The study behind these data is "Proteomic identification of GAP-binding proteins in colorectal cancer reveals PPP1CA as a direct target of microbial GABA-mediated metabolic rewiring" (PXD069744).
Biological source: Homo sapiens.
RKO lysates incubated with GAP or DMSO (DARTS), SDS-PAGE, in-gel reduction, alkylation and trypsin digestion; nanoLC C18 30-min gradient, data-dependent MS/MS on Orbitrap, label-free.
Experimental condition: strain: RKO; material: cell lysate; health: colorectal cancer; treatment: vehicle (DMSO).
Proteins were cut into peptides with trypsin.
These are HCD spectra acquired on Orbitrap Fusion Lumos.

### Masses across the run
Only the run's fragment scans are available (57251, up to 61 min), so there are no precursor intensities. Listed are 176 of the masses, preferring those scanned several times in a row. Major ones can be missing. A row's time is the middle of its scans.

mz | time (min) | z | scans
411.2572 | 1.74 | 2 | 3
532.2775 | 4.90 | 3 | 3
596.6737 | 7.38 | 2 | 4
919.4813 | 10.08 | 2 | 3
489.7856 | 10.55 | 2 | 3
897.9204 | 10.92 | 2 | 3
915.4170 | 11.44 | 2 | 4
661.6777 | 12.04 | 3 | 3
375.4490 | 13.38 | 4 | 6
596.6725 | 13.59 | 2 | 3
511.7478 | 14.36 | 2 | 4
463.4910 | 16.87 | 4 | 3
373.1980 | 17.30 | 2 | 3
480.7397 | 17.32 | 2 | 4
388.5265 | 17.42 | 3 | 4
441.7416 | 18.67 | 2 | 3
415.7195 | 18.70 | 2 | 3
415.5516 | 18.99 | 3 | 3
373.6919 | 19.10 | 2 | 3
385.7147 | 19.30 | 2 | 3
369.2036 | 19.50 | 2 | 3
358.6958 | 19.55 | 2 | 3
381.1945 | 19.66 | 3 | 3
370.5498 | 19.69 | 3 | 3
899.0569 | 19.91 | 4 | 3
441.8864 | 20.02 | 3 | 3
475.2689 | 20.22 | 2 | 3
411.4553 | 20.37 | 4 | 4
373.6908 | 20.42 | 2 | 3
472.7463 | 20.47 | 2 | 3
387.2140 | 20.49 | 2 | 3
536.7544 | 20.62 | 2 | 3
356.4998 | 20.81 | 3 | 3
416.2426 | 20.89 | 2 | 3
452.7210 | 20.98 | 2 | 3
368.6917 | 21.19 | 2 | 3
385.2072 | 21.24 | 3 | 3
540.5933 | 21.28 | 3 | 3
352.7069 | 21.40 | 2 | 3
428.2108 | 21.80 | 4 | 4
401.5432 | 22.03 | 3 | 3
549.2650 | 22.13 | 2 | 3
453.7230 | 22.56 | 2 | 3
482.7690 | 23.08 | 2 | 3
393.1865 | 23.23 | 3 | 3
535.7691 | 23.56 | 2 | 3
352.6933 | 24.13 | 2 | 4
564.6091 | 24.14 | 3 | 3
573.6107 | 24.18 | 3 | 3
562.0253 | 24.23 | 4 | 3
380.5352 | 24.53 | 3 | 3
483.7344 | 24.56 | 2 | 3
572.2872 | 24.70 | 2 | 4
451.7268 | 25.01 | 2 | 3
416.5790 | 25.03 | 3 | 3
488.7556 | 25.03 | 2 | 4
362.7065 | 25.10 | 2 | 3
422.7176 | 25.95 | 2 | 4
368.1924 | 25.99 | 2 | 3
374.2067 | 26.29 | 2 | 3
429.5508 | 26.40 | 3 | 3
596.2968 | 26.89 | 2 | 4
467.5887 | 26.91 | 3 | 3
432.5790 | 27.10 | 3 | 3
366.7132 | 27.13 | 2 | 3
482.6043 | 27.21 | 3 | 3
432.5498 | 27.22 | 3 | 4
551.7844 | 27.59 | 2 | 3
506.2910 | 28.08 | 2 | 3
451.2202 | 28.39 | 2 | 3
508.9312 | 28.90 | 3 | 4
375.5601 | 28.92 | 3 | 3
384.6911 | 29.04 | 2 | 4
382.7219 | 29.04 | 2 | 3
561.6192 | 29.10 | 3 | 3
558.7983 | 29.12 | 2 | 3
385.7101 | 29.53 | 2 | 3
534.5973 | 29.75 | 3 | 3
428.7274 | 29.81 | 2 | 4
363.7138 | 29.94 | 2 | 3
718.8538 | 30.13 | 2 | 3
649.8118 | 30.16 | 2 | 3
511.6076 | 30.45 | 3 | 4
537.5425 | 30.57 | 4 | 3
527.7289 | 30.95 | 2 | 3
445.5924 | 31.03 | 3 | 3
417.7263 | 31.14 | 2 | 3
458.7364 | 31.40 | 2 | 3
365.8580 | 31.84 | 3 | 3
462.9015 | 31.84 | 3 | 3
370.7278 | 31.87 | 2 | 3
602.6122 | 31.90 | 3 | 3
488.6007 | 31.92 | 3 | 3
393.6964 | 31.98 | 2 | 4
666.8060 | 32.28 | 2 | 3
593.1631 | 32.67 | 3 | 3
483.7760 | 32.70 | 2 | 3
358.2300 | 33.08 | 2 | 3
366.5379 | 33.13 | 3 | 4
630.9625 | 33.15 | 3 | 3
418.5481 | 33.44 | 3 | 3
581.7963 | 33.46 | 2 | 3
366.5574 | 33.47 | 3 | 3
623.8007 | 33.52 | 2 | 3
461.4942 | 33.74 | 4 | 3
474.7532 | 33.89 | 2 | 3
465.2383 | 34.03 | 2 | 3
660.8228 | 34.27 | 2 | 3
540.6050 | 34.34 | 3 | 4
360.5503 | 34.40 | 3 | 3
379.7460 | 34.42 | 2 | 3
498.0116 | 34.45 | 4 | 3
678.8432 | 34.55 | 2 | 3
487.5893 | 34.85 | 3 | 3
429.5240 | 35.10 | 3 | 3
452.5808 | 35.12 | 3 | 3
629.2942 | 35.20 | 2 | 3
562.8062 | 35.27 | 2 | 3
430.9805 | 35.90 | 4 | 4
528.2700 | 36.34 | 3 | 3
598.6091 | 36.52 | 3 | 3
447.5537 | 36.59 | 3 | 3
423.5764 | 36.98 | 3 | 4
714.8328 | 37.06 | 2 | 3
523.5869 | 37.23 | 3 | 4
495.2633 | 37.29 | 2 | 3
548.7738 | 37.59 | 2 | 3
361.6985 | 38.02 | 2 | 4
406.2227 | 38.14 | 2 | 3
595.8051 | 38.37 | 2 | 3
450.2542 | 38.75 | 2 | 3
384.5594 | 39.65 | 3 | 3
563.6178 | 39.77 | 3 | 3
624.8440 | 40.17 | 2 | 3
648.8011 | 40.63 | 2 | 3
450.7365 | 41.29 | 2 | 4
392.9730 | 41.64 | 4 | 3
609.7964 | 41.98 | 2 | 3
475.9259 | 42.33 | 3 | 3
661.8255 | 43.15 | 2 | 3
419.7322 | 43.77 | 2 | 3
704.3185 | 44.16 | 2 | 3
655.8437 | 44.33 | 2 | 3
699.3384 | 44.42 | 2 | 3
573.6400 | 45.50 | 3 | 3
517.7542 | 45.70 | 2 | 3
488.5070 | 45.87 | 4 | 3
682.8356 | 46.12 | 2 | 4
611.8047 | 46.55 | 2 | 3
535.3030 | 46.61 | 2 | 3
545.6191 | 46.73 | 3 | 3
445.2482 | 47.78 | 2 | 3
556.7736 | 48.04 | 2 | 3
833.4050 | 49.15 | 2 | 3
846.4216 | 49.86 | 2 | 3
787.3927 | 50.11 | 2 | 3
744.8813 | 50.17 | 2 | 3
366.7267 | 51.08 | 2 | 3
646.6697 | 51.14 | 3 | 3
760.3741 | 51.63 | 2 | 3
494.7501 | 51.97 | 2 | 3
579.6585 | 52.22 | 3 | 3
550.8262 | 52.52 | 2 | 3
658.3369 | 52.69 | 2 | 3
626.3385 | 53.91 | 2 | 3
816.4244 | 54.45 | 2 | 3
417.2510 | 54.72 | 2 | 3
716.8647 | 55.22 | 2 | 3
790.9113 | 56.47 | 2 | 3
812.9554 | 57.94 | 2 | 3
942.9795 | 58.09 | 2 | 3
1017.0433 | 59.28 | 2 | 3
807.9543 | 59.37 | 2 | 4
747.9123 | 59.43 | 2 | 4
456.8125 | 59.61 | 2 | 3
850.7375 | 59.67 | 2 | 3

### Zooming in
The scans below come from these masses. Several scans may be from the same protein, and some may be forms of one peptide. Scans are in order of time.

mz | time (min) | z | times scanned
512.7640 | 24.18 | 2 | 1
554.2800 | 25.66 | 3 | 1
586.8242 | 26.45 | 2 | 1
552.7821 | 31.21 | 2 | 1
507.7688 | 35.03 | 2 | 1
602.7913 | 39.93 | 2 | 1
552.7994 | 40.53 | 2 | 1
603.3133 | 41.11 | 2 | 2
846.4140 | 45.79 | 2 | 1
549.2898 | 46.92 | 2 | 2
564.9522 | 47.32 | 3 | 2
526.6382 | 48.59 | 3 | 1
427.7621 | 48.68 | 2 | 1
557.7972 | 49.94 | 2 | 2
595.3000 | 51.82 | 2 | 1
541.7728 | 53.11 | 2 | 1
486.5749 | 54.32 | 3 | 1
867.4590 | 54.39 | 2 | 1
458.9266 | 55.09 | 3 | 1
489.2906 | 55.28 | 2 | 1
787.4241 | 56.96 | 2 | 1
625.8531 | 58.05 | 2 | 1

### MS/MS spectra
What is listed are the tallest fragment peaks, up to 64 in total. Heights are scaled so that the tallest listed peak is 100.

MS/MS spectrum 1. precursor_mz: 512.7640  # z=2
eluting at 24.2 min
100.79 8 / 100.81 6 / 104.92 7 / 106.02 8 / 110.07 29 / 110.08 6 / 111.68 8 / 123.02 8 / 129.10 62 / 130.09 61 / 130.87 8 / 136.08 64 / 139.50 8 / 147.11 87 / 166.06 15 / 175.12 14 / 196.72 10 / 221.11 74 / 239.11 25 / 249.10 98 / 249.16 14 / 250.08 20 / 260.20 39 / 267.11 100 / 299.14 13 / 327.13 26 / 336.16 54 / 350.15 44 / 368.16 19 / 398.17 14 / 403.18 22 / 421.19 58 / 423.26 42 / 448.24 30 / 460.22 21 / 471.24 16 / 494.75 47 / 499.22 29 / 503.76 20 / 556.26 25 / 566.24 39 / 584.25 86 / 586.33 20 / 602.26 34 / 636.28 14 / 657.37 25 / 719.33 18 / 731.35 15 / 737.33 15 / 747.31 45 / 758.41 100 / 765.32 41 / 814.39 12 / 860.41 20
Explained peaks: [(110.07, "H immonium"), (129.10, "y1-18"), (130.09, "y1-17"), (136.08, "Y immonium"), (147.11, "y1"), (239.11, "a2"), (249.10, "b2-18"), (260.20, "y2"), (267.11, "b2"), (299.14, "internal-YY-28"), (327.13, "internal-YY"), (336.16, "internal-TAY"), (350.15, "b3-18"), (368.16, "b3"), (398.17, "internal-AYY"), (421.19, "b4-18"), (423.26, "y3"), (448.24, "y7^2+"), (499.22, "internal-TAYY"), (503.76, "precursor-18^2+"), (584.25, "b5-18"), (586.33, "y4"), (602.26, "b5"), (657.37, "y5"), (747.31, "b6-18"), (758.41, "y6"), (765.32, "b6"), (860.41, "b7-18")]
What it could be: {"EHTAYYIK": "99%"}
From: Cytochrome b-c1 complex subunit 1, mitochondrial (UQCRC1, P31930)

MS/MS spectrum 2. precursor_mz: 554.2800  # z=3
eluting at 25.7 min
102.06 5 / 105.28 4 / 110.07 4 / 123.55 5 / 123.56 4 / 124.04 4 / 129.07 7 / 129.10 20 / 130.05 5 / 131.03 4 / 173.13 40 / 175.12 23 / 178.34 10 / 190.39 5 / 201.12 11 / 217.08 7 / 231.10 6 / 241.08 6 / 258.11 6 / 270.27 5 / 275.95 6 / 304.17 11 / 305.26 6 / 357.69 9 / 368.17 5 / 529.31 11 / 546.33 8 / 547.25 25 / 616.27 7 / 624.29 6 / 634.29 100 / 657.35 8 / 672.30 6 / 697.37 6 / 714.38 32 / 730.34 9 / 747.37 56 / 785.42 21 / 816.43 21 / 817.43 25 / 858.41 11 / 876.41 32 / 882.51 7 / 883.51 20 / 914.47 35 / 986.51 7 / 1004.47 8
Explained peaks: [(102.06, "E immonium"), (129.07, "internal-GA"), (173.13, "internal-VT-28"), (175.12, "y1"), (201.12, "internal-VT"), (231.10, "internal-TE"), (258.11, "internal-EQ"), (304.17, "y2"), (357.69, "b7^2+"), (529.31, "b5"), (547.25, "y4"), (616.27, "y5-18"), (634.29, "y5"), (657.35, "b6"), (697.37, "b7-17"), (714.38, "b7"), (730.34, "y6-17"), (747.37, "y6"), (785.42, "b8"), (858.41, "y7-18"), (876.41, "y7"), (914.47, "b9"), (1004.47, "y9")]
What it could be: {"KAVTEQGAELSNEER": "99%"}
From: 14-3-3 protein theta (YWHAQ, P27348)

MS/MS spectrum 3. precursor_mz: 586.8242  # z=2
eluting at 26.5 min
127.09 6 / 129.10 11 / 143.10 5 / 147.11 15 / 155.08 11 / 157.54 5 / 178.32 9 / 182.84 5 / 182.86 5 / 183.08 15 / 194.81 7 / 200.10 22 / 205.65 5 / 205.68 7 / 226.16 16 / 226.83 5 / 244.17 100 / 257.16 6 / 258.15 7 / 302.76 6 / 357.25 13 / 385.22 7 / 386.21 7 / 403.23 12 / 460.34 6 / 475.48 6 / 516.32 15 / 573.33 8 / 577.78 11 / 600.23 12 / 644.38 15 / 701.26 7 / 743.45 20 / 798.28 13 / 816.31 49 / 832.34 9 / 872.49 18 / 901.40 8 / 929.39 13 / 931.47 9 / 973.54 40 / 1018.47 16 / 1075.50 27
Explained peaks: [(129.10, "y1-18"), (147.11, "y1"), (183.08, "b2-17"), (200.10, "b2"), (258.15, "y2-17"), (385.22, "y3-18"), (386.21, "y3-17"), (403.23, "y3"), (516.32, "y4"), (644.38, "y5"), (743.45, "y6"), (872.49, "y7"), (973.54, "y8")]
What it could be: {"AQTEVQLQQK": "99%"}
From: Golgin subfamily B member 1 (GOLGB1, Q14789)

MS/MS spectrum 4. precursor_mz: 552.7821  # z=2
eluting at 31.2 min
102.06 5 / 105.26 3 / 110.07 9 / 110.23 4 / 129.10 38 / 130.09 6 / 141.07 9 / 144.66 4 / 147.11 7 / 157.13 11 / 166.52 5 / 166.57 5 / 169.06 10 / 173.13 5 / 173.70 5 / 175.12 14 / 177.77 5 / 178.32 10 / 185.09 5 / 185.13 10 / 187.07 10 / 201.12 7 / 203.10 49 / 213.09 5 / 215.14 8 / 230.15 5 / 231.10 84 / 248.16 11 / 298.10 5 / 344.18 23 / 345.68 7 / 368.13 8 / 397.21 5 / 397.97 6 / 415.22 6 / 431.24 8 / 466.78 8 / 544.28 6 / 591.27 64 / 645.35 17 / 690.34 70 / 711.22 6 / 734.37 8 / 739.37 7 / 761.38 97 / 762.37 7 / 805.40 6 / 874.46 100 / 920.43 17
Explained peaks: [(157.13, "internal-LA-28"), (175.12, "y1"), (185.13, "internal-LA"), (203.10, "a2"), (213.09, "b2-18"), (231.10, "b2"), (344.18, "b3"), (345.68, "y5^2+"), (415.22, "b4"), (431.24, "y3"), (591.27, "y4"), (690.34, "y5"), (761.38, "y6"), (874.46, "y7")]
What it could be: {"TQ[+0.9840]LAVC[+57.0215]QQR": "99%"}
From: Peptidyl-prolyl cis-trans isomerase FKBP4 (FKBP4, Q02790)

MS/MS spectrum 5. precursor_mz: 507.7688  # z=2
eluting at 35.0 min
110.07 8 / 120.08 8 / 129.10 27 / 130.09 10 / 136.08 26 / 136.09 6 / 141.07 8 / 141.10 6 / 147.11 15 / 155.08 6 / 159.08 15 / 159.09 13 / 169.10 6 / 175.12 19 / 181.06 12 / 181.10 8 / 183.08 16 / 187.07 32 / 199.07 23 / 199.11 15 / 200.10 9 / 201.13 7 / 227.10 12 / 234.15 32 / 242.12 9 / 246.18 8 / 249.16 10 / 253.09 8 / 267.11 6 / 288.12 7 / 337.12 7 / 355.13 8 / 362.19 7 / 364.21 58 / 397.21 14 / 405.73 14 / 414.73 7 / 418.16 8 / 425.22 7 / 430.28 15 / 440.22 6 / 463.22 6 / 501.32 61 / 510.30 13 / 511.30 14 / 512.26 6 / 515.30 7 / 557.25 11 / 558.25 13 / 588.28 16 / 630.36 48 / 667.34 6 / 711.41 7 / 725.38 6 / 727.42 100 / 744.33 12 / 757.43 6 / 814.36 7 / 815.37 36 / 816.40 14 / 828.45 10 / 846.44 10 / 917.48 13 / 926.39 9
Explained peaks: [(159.08, "a2"), (175.12, "y1"), (187.07, "b2"), (288.12, "b3"), (364.21, "y7^2+"), (405.73, "y8-18^2+"), (414.73, "y8^2+"), (430.28, "y4"), (440.22, "internal-PEAAA"), (501.32, "y5"), (630.36, "y6"), (727.42, "y7"), (828.45, "y8")]
What it could be: {"GETPEAAALR": "99%"}
From: ADP-sugar pyrophosphatase (NUDT5, Q9UKK9)

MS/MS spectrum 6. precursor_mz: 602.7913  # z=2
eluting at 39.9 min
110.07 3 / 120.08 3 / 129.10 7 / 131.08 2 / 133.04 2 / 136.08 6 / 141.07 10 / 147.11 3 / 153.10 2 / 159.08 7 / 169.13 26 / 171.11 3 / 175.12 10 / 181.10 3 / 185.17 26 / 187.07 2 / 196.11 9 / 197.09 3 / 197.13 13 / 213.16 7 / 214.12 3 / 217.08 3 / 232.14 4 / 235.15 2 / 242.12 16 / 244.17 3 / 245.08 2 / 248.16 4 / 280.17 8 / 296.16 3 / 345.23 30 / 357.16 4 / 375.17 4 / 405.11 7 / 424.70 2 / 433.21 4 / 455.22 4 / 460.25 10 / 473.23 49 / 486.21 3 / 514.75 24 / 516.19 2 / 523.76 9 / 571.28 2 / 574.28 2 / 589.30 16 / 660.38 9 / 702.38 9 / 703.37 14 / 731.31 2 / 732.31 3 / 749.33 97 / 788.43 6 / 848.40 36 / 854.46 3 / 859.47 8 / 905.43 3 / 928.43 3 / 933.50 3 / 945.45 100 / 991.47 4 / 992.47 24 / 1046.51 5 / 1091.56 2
Explained peaks: [(131.08, "a2"), (133.04, "C(cam) immonium"), (141.07, "b2-18"), (159.08, "b2"), (169.13, "internal-PV-28"), (171.11, "internal-IG"), (175.12, "y1"), (197.13, "internal-PV"), (217.08, "internal-ED-28"), (232.14, "y2"), (242.12, "b3-18"), (245.08, "internal-ED"), (345.23, "y3"), (357.16, "internal-PVC[+57.0215]"), (375.17, "y6^2+"), (405.11, "internal-C[+57.0215]ED"), (424.70, "y7^2+"), (460.25, "y4"), (473.23, "y8^2+"), (486.21, "internal-PVC[+57.0215]E"), (514.75, "y9-18^2+"), (523.76, "y9^2+"), (571.28, "y5-18"), (574.28, "y10^2+"), (589.30, "y5"), (732.31, "y6-17"), (749.33, "y6"), (848.40, "y7"), (928.43, "y8-17"), (945.45, "y8"), (1046.51, "y9")]
What it could be: {"GTTPVC[+57.0215]EDIGR": "99%"}
From: Cytochrome b-c1 complex subunit 1, mitochondrial (UQCRC1, P31930)

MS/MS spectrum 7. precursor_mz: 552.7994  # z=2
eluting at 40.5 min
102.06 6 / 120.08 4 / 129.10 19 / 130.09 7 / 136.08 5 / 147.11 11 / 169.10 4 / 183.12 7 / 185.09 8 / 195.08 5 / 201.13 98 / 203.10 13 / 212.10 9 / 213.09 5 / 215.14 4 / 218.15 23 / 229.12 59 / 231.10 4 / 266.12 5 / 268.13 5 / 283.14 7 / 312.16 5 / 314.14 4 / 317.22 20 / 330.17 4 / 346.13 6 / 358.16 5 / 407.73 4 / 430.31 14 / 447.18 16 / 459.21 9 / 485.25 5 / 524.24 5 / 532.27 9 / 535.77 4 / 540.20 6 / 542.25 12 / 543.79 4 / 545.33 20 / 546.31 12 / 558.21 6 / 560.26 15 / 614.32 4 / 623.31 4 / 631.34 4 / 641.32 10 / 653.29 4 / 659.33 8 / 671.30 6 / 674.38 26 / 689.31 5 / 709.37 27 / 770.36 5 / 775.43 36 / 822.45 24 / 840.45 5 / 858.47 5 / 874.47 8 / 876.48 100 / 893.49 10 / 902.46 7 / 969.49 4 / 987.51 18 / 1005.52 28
Explained peaks: [(102.06, "E immonium"), (129.10, "y1-18"), (130.09, "y1-17"), (147.11, "y1"), (185.09, "internal-TT-18"), (201.13, "a2"), (203.10, "internal-TT"), (213.09, "internal-ET-18"), (218.15, "y2"), (229.12, "b2"), (231.10, "internal-ET"), (312.16, "b3-18"), (317.22, "y3"), (330.17, "b3"), (346.13, "internal-TED"), (358.16, "internal-EDL"), (430.31, "y4"), (447.18, "internal-TTED"), (459.21, "internal-TEDL"), (532.27, "a5"), (542.25, "b5-18"), (543.79, "precursor-18^2+"), (545.33, "y5"), (560.26, "b5"), (674.38, "y6"), (770.36, "b7-18"), (775.43, "y7"), (858.47, "y8-18"), (876.48, "y8"), (987.51, "y9-18"), (1005.52, "y9")]
What it could be: {"VETTEDLVAK": "99%"}
From: Electron transfer flavoprotein subunit beta (ETFB, P38117)

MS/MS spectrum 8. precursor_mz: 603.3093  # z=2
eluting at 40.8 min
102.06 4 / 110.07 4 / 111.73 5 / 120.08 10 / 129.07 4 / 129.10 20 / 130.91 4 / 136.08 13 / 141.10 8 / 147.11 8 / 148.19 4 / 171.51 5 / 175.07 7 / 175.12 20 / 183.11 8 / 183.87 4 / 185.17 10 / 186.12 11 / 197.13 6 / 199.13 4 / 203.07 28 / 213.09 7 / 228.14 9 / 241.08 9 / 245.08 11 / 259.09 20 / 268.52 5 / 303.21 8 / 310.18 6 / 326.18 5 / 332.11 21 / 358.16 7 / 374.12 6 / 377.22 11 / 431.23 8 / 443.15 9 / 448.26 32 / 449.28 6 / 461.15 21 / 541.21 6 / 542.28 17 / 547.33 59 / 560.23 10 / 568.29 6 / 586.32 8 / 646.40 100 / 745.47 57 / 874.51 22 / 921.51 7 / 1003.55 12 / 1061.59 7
Explained peaks: [(102.06, "E immonium"), (175.07, "a2"), (175.12, "y1"), (203.07, "b2"), (241.08, "internal-EE-18"), (245.08, "internal-DE"), (259.09, "internal-EE"), (332.11, "b3"), (358.16, "internal-EEV"), (374.12, "internal-DEE"), (377.22, "y3"), (431.23, "y4-17"), (443.15, "b4-18"), (448.26, "y4"), (461.15, "b4"), (547.33, "y5"), (560.23, "b5"), (646.40, "y6"), (745.47, "y7"), (874.51, "y8"), (1003.55, "y9")]
What it could be: {"SDEEVVVATTR": "99%"}
From: Valine--tRNA ligase (VARS1, P26640)

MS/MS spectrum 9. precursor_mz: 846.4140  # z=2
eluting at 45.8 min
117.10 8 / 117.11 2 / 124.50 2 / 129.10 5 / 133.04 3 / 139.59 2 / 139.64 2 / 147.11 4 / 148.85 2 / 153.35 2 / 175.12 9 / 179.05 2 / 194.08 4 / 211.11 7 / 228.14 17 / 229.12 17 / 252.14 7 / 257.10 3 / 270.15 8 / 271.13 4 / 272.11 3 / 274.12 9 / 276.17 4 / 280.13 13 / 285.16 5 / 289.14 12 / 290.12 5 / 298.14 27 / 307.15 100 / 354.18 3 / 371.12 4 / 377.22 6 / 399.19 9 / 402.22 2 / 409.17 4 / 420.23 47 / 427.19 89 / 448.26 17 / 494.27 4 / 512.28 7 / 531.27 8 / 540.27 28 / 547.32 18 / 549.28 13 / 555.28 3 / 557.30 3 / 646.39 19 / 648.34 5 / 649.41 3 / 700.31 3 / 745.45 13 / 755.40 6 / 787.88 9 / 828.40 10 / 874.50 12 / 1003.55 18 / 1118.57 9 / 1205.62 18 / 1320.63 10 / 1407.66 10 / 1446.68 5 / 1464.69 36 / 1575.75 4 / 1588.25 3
Relative to scan 8, the neutral mass is about 486.21 Da heavier. Shared peaks include that scan's y1, y3, y4, y5, y6, y7, y8 and y9.
Explained peaks: [(175.12, "y1"), (211.11, "b2-17"), (228.14, "b2"), (276.17, "y2"), (285.16, "b3"), (354.18, "b4-18"), (377.22, "y3"), (448.26, "y4"), (547.32, "y5"), (646.39, "y6"), (745.45, "y7"), (787.88, "y15-18^2+"), (874.50, "y8"), (1003.55, "y9"), (1118.57, "y10"), (1205.62, "y11"), (1320.63, "y12"), (1407.66, "y13"), (1446.68, "y14-18"), (1464.69, "y14")]
What it could be: {"VQGSDSDEEVVVATTR": "99%"}
From: Valine--tRNA ligase (VARS1, P26640)

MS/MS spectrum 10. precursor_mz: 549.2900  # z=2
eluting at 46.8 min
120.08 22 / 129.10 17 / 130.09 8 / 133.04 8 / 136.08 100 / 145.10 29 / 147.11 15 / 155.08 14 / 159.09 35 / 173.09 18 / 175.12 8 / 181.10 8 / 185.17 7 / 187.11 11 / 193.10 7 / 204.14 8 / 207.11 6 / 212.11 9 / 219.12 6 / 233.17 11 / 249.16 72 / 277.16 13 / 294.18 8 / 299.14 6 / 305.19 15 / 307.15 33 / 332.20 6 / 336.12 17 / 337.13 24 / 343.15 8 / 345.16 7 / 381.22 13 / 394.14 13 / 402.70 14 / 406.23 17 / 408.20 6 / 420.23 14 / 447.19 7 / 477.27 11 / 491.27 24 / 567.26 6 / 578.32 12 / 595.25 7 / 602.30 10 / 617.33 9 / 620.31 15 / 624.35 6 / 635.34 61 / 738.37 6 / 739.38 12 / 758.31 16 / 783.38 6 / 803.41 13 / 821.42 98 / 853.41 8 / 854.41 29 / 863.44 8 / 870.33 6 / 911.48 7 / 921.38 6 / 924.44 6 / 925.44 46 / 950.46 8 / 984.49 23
Explained peaks: [(129.10, "y1-18"), (130.09, "y1-17"), (136.08, "Y immonium"), (145.10, "internal-TA-28"), (147.11, "y1"), (155.08, "internal-TA-18"), (159.09, "W immonium"), (173.09, "internal-TA"), (187.11, "y2-17"), (204.14, "y2"), (249.16, "a2"), (277.16, "b2"), (305.19, "y3"), (345.16, "internal-WGT"), (402.70, "y8-17^2+"), (406.23, "y4"), (477.27, "y5"), (578.32, "y6"), (617.33, "y7-18"), (635.34, "y7"), (803.41, "y8-18"), (821.42, "y8"), (984.49, "y9")]
What it could be: {"IYWGTATTGK": "99%"}
From: Tyrosine--tRNA ligase, cytoplasmic (YARS1, P54577)

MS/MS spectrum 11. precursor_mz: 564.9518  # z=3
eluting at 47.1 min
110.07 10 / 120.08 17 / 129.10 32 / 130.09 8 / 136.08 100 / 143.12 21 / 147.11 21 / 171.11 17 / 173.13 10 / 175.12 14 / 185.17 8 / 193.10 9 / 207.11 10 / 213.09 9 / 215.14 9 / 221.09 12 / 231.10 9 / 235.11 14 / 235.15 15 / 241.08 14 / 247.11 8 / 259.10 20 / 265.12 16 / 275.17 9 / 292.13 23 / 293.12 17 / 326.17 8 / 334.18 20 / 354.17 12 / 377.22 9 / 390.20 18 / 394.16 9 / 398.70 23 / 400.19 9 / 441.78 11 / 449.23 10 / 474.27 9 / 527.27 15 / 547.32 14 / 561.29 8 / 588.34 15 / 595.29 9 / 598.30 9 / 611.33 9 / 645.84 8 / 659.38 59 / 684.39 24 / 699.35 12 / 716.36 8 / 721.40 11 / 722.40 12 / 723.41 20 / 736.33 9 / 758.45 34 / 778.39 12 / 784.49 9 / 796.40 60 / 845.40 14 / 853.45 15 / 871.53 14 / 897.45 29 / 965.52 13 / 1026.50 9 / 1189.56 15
Explained peaks: nothing assigned
What it could be: not identified

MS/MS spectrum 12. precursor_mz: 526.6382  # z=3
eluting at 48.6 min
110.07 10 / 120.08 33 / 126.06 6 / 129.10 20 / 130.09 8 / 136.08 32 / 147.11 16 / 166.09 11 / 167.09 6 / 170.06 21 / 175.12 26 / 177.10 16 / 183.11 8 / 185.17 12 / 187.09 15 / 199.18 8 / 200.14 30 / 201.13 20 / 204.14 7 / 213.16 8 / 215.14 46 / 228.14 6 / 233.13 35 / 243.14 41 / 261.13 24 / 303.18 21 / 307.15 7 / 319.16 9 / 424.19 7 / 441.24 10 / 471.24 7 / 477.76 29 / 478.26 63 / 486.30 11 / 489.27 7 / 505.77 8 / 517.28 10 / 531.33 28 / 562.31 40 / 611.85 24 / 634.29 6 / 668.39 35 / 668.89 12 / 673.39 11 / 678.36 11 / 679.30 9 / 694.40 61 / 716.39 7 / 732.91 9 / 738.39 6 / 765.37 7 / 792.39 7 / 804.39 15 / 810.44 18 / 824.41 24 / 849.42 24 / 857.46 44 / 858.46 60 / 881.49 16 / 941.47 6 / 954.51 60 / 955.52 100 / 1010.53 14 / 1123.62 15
Explained peaks: [(110.07, "H immonium"), (129.10, "y1-18"), (130.09, "y1-17"), (147.11, "y1"), (215.14, "a2"), (243.14, "b2"), (307.15, "y2"), (441.24, "y7^2+"), (505.77, "y8^2+"), (517.28, "y4"), (562.31, "y9^2+"), (611.85, "y10^2+"), (668.39, "y11^2+"), (673.39, "y5"), (716.39, "b12^2+"), (732.91, "y12^2+"), (810.44, "y6"), (881.49, "y7"), (1010.53, "y8"), (1123.62, "y9")]
What it could be: {"LELVLEAHRPIC[+57.0215]K": "99%"}
From: Fos-related antigen 1 (FOSL1, P15407)

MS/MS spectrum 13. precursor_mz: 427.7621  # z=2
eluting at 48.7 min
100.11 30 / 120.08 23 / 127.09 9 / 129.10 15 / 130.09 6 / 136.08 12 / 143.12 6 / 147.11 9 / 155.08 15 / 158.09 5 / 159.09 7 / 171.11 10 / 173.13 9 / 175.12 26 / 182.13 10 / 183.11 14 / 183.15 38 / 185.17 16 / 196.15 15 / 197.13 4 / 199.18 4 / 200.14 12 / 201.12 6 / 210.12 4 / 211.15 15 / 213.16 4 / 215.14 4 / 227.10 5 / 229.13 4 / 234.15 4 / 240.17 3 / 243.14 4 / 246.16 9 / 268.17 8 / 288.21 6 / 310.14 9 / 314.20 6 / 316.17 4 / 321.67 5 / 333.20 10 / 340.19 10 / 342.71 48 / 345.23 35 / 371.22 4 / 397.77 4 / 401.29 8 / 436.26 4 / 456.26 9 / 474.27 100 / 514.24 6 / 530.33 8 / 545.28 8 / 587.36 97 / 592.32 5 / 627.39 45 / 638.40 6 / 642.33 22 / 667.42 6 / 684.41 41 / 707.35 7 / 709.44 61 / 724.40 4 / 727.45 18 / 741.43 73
Explained peaks: [(127.09, "internal-GP-28"), (143.12, "a2"), (155.08, "internal-GP"), (158.09, "y1-17"), (171.11, "b2"), (175.12, "y1"), (183.15, "internal-PL-28"), (211.15, "internal-PL"), (215.14, "internal-LQ[+0.9840]-28"), (229.13, "y2-17"), (240.17, "a3"), (243.14, "internal-LQ[+0.9840]"), (246.16, "y2"), (268.17, "b3"), (340.19, "internal-PLQ[+0.9840]"), (342.71, "y6^2+"), (345.23, "y3"), (371.22, "y7^2+"), (456.26, "y4-18"), (474.27, "y4"), (587.36, "y5"), (684.41, "y6"), (724.40, "y7-17"), (741.43, "y7")]
What it could be: {"LGPLQ[+0.9840]VAR": "99%"}
From: Electron transfer flavoprotein subunit beta (ETFB, P38117)

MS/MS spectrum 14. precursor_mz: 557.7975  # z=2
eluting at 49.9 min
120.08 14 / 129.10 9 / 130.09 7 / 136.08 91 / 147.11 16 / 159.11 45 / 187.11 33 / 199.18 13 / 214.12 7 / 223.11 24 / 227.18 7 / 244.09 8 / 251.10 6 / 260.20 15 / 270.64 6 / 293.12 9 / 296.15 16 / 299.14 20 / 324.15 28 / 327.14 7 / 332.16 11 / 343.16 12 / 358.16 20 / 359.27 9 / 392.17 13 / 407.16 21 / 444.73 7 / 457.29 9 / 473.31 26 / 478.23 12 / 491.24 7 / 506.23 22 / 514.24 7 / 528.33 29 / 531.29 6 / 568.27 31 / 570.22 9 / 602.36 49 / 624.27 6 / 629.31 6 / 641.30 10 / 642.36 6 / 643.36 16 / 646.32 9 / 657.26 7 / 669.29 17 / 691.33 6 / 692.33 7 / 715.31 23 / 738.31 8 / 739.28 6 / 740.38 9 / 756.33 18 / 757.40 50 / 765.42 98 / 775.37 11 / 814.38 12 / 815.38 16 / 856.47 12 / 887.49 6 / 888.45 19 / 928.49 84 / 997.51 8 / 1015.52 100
Explained peaks: [(129.10, "y1-18"), (130.09, "y1-17"), (136.08, "Y immonium"), (147.11, "y1"), (159.11, "a2"), (187.11, "b2"), (214.12, "internal-NV"), (223.11, "internal-SY-28"), (244.09, "internal-EN"), (251.10, "internal-SY"), (260.20, "y2"), (293.12, "internal-YE"), (299.14, "internal-YY-28"), (327.14, "internal-YY"), (332.16, "b3-18"), (343.16, "internal-ENV"), (359.27, "y3"), (407.16, "internal-YEN"), (473.31, "y4"), (506.23, "internal-YENV"), (602.36, "y5"), (624.27, "b5-18"), (738.31, "b6-18"), (756.33, "b6"), (765.42, "y6"), (928.49, "y7"), (997.51, "y8-18"), (1015.52, "y8")]
What it could be: {"VSYYENVIK": "99%"}
From: Tyrosine--tRNA ligase, cytoplasmic (YARS1, P54577)

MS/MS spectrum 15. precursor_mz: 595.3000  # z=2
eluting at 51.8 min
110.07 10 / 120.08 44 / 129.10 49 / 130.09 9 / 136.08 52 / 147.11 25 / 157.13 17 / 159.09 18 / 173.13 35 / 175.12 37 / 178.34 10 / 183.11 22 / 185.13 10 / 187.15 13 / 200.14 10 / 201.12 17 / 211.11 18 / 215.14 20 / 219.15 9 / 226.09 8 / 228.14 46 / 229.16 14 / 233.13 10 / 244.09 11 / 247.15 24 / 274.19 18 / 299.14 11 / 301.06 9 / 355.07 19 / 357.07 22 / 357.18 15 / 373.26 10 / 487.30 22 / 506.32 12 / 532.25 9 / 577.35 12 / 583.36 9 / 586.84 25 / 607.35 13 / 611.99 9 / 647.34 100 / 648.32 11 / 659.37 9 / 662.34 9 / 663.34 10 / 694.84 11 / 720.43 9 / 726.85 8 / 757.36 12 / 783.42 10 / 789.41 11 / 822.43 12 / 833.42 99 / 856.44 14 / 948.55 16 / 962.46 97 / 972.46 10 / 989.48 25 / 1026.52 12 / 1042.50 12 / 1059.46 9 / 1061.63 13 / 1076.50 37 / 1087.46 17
Explained peaks: [(159.09, "W immonium"), (175.12, "y1"), (200.14, "a2"), (211.11, "b2-17"), (228.14, "b2"), (244.09, "internal-NQ[+0.9840]"), (274.19, "y2"), (357.18, "b3"), (373.26, "y3"), (487.30, "y4"), (647.34, "y5"), (833.42, "y6"), (962.46, "y7"), (1076.50, "y8")]
What it could be: {"LNQ[+0.9840]WC[+57.0215]NVVR": "99%"}
From: Bifunctional glutamate/proline--tRNA ligase (EPRS1, P07814)

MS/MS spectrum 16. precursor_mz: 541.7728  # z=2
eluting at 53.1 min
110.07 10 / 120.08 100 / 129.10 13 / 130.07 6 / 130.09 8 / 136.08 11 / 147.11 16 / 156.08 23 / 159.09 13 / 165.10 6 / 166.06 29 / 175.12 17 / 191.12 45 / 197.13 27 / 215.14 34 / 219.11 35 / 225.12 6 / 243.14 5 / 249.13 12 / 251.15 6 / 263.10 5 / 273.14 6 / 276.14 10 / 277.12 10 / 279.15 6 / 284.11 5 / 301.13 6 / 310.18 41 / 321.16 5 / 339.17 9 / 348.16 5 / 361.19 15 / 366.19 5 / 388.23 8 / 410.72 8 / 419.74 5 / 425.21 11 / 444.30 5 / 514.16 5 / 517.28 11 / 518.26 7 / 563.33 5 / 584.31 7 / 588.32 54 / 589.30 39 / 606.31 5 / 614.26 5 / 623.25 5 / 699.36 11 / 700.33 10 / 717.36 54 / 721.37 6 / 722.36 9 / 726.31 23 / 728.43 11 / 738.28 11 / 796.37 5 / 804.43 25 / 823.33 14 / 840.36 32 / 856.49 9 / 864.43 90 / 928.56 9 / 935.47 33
Explained peaks: [(120.08, "F immonium"), (175.12, "y1"), (191.12, "a2"), (219.11, "b2"), (249.13, "internal-FQ[+0.9840]-28"), (277.12, "internal-FQ[+0.9840]"), (348.16, "internal-AFQ[+0.9840]"), (366.19, "b3"), (388.23, "y3"), (517.28, "y4"), (588.32, "y5"), (699.36, "y6-18"), (700.33, "y6-17"), (717.36, "y6"), (864.43, "y7"), (935.47, "y8")]
What it could be: {"FAFQ[+0.9840]AEVNR": "80%", "FAFQAEVN[+0.9840]R": "15%"}
From: Endoplasmin (HSP90B1, P14625)

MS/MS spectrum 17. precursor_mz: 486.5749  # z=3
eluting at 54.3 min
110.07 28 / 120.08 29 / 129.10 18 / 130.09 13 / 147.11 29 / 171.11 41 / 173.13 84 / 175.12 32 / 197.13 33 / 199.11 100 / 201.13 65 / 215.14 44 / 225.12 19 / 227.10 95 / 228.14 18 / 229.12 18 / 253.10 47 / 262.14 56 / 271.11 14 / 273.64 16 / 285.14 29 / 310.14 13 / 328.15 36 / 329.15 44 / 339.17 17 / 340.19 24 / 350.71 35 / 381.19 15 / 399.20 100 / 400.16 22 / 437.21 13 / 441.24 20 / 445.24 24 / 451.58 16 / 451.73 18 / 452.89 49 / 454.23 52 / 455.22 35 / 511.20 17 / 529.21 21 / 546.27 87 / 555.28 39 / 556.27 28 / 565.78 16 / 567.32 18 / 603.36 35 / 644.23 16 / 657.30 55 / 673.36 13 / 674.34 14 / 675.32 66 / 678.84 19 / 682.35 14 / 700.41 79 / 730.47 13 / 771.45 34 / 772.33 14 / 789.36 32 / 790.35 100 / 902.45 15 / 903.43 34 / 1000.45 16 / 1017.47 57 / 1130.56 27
Explained peaks: [(110.07, "H immonium"), (120.08, "F immonium"), (129.10, "y1-18"), (130.09, "y1-17"), (147.11, "y1"), (171.11, "a2"), (199.11, "b2"), (201.13, "internal-LN[+0.9840]-28"), (227.10, "internal-PE"), (229.12, "internal-LN[+0.9840]"), (253.10, "internal-HD"), (262.14, "y2"), (273.64, "y4^2+"), (285.14, "internal-FH"), (310.14, "b3-18"), (328.15, "b3"), (329.15, "y5-17^2+"), (340.19, "internal-PEL"), (381.19, "y3-18"), (399.20, "y3"), (441.24, "b4"), (451.73, "y7^2+"), (452.89, "y11^3+"), (455.22, "internal-PELN[+0.9840]"), (546.27, "y4"), (556.27, "b5"), (565.78, "y9^2+"), (657.30, "y5-17"), (674.34, "y5"), (678.84, "y11^2+"), (772.33, "y6-17"), (789.36, "y6"), (902.45, "y7"), (1000.45, "y8-17"), (1017.47, "y8"), (1130.56, "y9")]
What it could be: {"TPELN[+0.9840]LDQFHDK": "70%", "TPELNLDQ[+0.9840]FHDK": "30%"}
From: Calnexin (CANX, P27824)

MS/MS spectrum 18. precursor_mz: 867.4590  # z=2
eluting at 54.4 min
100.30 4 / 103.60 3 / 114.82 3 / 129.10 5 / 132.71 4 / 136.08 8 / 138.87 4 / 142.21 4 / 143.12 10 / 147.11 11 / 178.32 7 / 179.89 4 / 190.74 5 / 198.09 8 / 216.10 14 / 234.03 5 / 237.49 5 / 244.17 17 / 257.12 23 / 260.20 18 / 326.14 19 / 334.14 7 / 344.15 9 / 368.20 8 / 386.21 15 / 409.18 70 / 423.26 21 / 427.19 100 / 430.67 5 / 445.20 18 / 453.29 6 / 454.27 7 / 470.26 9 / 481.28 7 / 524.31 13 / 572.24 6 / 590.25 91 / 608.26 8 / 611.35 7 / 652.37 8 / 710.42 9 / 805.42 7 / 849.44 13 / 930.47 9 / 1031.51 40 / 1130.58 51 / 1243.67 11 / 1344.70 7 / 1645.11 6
Explained peaks: nothing assigned
What it could be: no reliable match

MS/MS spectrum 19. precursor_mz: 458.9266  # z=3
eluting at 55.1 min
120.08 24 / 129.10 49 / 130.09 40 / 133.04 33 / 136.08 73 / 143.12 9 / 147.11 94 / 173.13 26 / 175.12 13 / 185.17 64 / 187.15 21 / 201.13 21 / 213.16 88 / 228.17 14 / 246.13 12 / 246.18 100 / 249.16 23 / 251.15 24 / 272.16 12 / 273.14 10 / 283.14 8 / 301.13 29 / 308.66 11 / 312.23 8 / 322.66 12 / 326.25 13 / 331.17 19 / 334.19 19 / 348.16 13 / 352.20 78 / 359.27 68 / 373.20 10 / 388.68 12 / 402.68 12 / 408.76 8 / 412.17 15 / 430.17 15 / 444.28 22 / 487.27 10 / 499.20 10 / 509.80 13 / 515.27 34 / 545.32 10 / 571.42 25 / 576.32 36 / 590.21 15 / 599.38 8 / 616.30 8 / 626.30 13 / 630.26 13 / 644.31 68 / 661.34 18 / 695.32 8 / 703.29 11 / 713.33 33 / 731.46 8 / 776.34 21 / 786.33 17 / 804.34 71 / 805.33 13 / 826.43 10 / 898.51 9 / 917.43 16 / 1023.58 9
Explained peaks: [(129.10, "y1-18"), (130.09, "y1-17"), (133.04, "C(cam) immonium"), (136.08, "Y immonium"), (147.11, "y1"), (185.17, "internal-IV-28"), (187.15, "a2"), (213.16, "internal-IV"), (228.17, "y2-18"), (246.18, "y2"), (251.15, "internal-LH"), (273.14, "internal-HY-28"), (301.13, "internal-HY"), (312.23, "internal-VLV"), (322.66, "b5^2+"), (326.25, "internal-IVL"), (334.19, "b3-18"), (352.20, "b3"), (359.27, "y3"), (373.20, "internal-C[+57.0215]IV"), (402.68, "b6^2+"), (487.27, "a4"), (515.27, "b4"), (571.42, "y5"), (590.21, "internal-HYEC[+57.0215]"), (626.30, "b5-18"), (644.31, "b5"), (731.46, "y6"), (776.34, "a6"), (786.33, "b6-18"), (804.34, "b6"), (917.43, "b7")]
What it could be: {"TLHYEC[+57.0215]IVLVK": "99%"}
From: ADP-sugar pyrophosphatase (NUDT5, Q9UKK9)

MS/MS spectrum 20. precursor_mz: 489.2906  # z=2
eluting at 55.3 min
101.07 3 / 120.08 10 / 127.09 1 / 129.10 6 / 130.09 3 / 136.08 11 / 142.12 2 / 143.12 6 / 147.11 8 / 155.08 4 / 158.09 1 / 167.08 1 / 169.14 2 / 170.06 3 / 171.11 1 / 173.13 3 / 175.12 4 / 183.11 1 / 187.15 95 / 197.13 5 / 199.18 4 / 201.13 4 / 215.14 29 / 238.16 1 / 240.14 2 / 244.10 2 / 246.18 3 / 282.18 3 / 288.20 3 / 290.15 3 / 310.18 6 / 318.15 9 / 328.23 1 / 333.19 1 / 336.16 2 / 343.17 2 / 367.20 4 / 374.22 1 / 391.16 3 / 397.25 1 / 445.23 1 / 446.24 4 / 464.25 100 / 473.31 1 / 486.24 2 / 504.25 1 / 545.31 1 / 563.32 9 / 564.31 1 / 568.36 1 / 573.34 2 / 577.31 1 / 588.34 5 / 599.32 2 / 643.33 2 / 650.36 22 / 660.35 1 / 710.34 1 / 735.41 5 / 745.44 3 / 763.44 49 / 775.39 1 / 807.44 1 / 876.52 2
Explained peaks: [(127.09, "internal-PG-28"), (129.10, "y1-18"), (130.09, "y1-17"), (136.08, "Y immonium"), (147.11, "y1"), (155.08, "internal-PG"), (173.13, "internal-LS-28"), (183.11, "internal-LS-18"), (187.15, "a2"), (197.13, "b2-18"), (201.13, "internal-LS"), (215.14, "b2"), (310.18, "y2"), (318.15, "internal-PGY"), (328.23, "b3"), (367.20, "y3"), (397.25, "b4-18"), (446.24, "y4-18"), (464.25, "y4"), (563.32, "y5"), (650.36, "y6"), (745.44, "y7-18"), (763.44, "y7"), (876.52, "y8")]
What it could be: {"TLLSVPGYK": "99%"}
From: Valine--tRNA ligase (VARS1, P26640)

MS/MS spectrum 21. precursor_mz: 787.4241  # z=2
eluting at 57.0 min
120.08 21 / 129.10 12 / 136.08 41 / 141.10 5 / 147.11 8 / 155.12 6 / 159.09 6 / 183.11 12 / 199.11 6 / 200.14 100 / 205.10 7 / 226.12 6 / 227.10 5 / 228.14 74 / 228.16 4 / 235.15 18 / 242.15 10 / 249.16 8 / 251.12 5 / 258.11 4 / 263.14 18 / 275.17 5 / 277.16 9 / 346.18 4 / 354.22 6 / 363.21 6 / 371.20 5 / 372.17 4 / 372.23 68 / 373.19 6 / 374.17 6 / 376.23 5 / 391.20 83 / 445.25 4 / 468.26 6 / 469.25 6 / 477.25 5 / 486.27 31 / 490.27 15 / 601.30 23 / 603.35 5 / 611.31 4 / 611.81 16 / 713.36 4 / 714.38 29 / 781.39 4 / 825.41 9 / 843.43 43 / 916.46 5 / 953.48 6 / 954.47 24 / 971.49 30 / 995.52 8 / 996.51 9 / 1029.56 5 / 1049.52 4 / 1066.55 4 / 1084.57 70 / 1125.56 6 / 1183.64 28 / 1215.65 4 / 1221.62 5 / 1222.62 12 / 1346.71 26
Explained peaks: [(129.10, "y1-18"), (136.08, "Y immonium"), (147.11, "y1"), (200.14, "a2"), (226.12, "internal-PGA"), (228.14, "b2"), (235.15, "internal-YV-28"), (242.15, "internal-LQ"), (249.16, "internal-IY-28"), (258.11, "internal-QE"), (263.14, "internal-YV"), (275.17, "y3"), (277.16, "internal-IY"), (354.22, "y4-18"), (363.21, "a3"), (371.20, "internal-LQE"), (372.23, "y4"), (373.19, "b3-18"), (374.17, "b3-17"), (376.23, "internal-IYV"), (391.20, "b3"), (469.25, "y5-17"), (477.25, "y9-18^2+"), (486.27, "y5"), (490.27, "b4"), (601.30, "y6"), (603.35, "b5"), (714.38, "y7"), (825.41, "y8-18"), (843.43, "y8"), (953.48, "y9-18"), (954.47, "y9-17"), (971.49, "y9"), (1084.57, "y10"), (1183.64, "y11"), (1346.71, "y12")]
What it could be: {"NIYVLQELDNPGAK": "99%"}
From: X-ray repair cross-complementing protein 6 (XRCC6, P12956)

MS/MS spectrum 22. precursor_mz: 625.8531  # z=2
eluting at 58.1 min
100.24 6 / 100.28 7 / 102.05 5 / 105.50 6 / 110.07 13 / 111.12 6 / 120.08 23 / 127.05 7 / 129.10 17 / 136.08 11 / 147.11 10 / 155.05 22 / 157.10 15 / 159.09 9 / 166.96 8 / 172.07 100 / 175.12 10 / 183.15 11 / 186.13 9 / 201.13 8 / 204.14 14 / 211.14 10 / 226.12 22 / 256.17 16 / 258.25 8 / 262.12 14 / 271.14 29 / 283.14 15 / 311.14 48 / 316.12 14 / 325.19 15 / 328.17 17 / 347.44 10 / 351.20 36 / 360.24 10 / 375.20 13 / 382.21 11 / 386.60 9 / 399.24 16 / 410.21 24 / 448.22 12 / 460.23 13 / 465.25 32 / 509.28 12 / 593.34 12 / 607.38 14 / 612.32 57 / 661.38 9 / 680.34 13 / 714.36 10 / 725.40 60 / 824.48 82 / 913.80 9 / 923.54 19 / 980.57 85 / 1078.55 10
Explained peaks: [(120.08, "F immonium"), (129.10, "y1-18"), (147.11, "y1"), (155.05, "b2-17"), (157.10, "internal-VG"), (172.07, "b2"), (186.13, "y2-18"), (204.14, "y2"), (256.17, "internal-VGV"), (262.12, "internal-FN"), (271.14, "b3"), (311.14, "b4-17"), (328.17, "b4"), (351.20, "y3"), (375.20, "internal-LFN"), (410.21, "b5-17"), (448.22, "y4-17"), (465.25, "y4"), (509.28, "b6-17"), (612.32, "y5"), (725.40, "y6"), (824.48, "y7"), (923.54, "y8"), (980.57, "y9")]
What it could be: {"GNVGVVLFNFGK": "99%"}
From: Deoxyuridine 5'-triphosphate nucleotidohydrolase, mitochondrial (DUT, P33316)

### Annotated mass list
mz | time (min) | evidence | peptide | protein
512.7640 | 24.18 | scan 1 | EHTAYYIK | UQCRC1
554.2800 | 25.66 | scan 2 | KAVTEQGAELSNEER | YWHAQ
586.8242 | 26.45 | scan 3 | AQTEVQLQQK | GOLGB1
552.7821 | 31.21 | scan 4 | TQ[+0.9840]LAVC[+57.0215]QQR | FKBP4
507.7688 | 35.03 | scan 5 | GETPEAAALR | NUDT5
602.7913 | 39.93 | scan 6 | GTTPVC[+57.0215]EDIGR | UQCRC1
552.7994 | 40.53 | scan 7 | VETTEDLVAK | ETFB
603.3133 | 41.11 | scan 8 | SDEEVVVATTR | VARS1
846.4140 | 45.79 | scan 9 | VQGSDSDEEVVVATTR | VARS1
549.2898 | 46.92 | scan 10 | IYWGTATTGK | YARS1
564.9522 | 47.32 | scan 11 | no label | -
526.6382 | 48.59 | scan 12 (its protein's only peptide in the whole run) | LELVLEAHRPIC[+57.0215]K | FOSL1 (rests on one peptide)
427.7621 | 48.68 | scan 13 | LGPLQ[+0.9840]VAR | ETFB
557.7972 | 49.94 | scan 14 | VSYYENVIK | YARS1
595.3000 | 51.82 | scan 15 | LNQ[+0.9840]WC[+57.0215]NVVR | EPRS1
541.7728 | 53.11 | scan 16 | FAFQ[+0.9840]AEVNR (site uncertain) | HSP90B1
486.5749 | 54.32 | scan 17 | TPELN[+0.9840]LDQFHDK (site uncertain) | CANX
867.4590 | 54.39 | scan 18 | no label | -
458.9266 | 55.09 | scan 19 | TLHYEC[+57.0215]IVLVK | NUDT5
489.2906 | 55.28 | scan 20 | TLLSVPGYK | VARS1
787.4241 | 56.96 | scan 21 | NIYVLQELDNPGAK | XRCC6
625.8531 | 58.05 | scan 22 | GNVGVVLFNFGK | DUT

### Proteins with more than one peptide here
- Scans 1 and 6: 2 peptides of Cytochrome b-c1 complex subunit 1, mitochondrial (UQCRC1, P31930). These scans cover residues 127-134 and 405-415 of its 480 residues.
- Scans 5 and 19: 2 peptides of ADP-sugar pyrophosphatase (NUDT5, Q9UKK9). These scans cover residues 71-81 and 102-111 of its 219 residues.
- Scans 7 and 13: 2 peptides of Electron transfer flavoprotein subunit beta (ETFB, P38117). These scans cover residues 99-106 and 239-248 of its 255 residues.
- Scans 8, 9 and 20: 3 peptides of Valine--tRNA ligase (VARS1, P26640). These scans cover residues 499-507 and 522-537 of its 1264 residues.
- Scans 10 and 14: 2 peptides of Tyrosine--tRNA ligase, cytoplasmic (YARS1, P54577). These scans cover residues 38-47 and 94-102 of its 528 residues.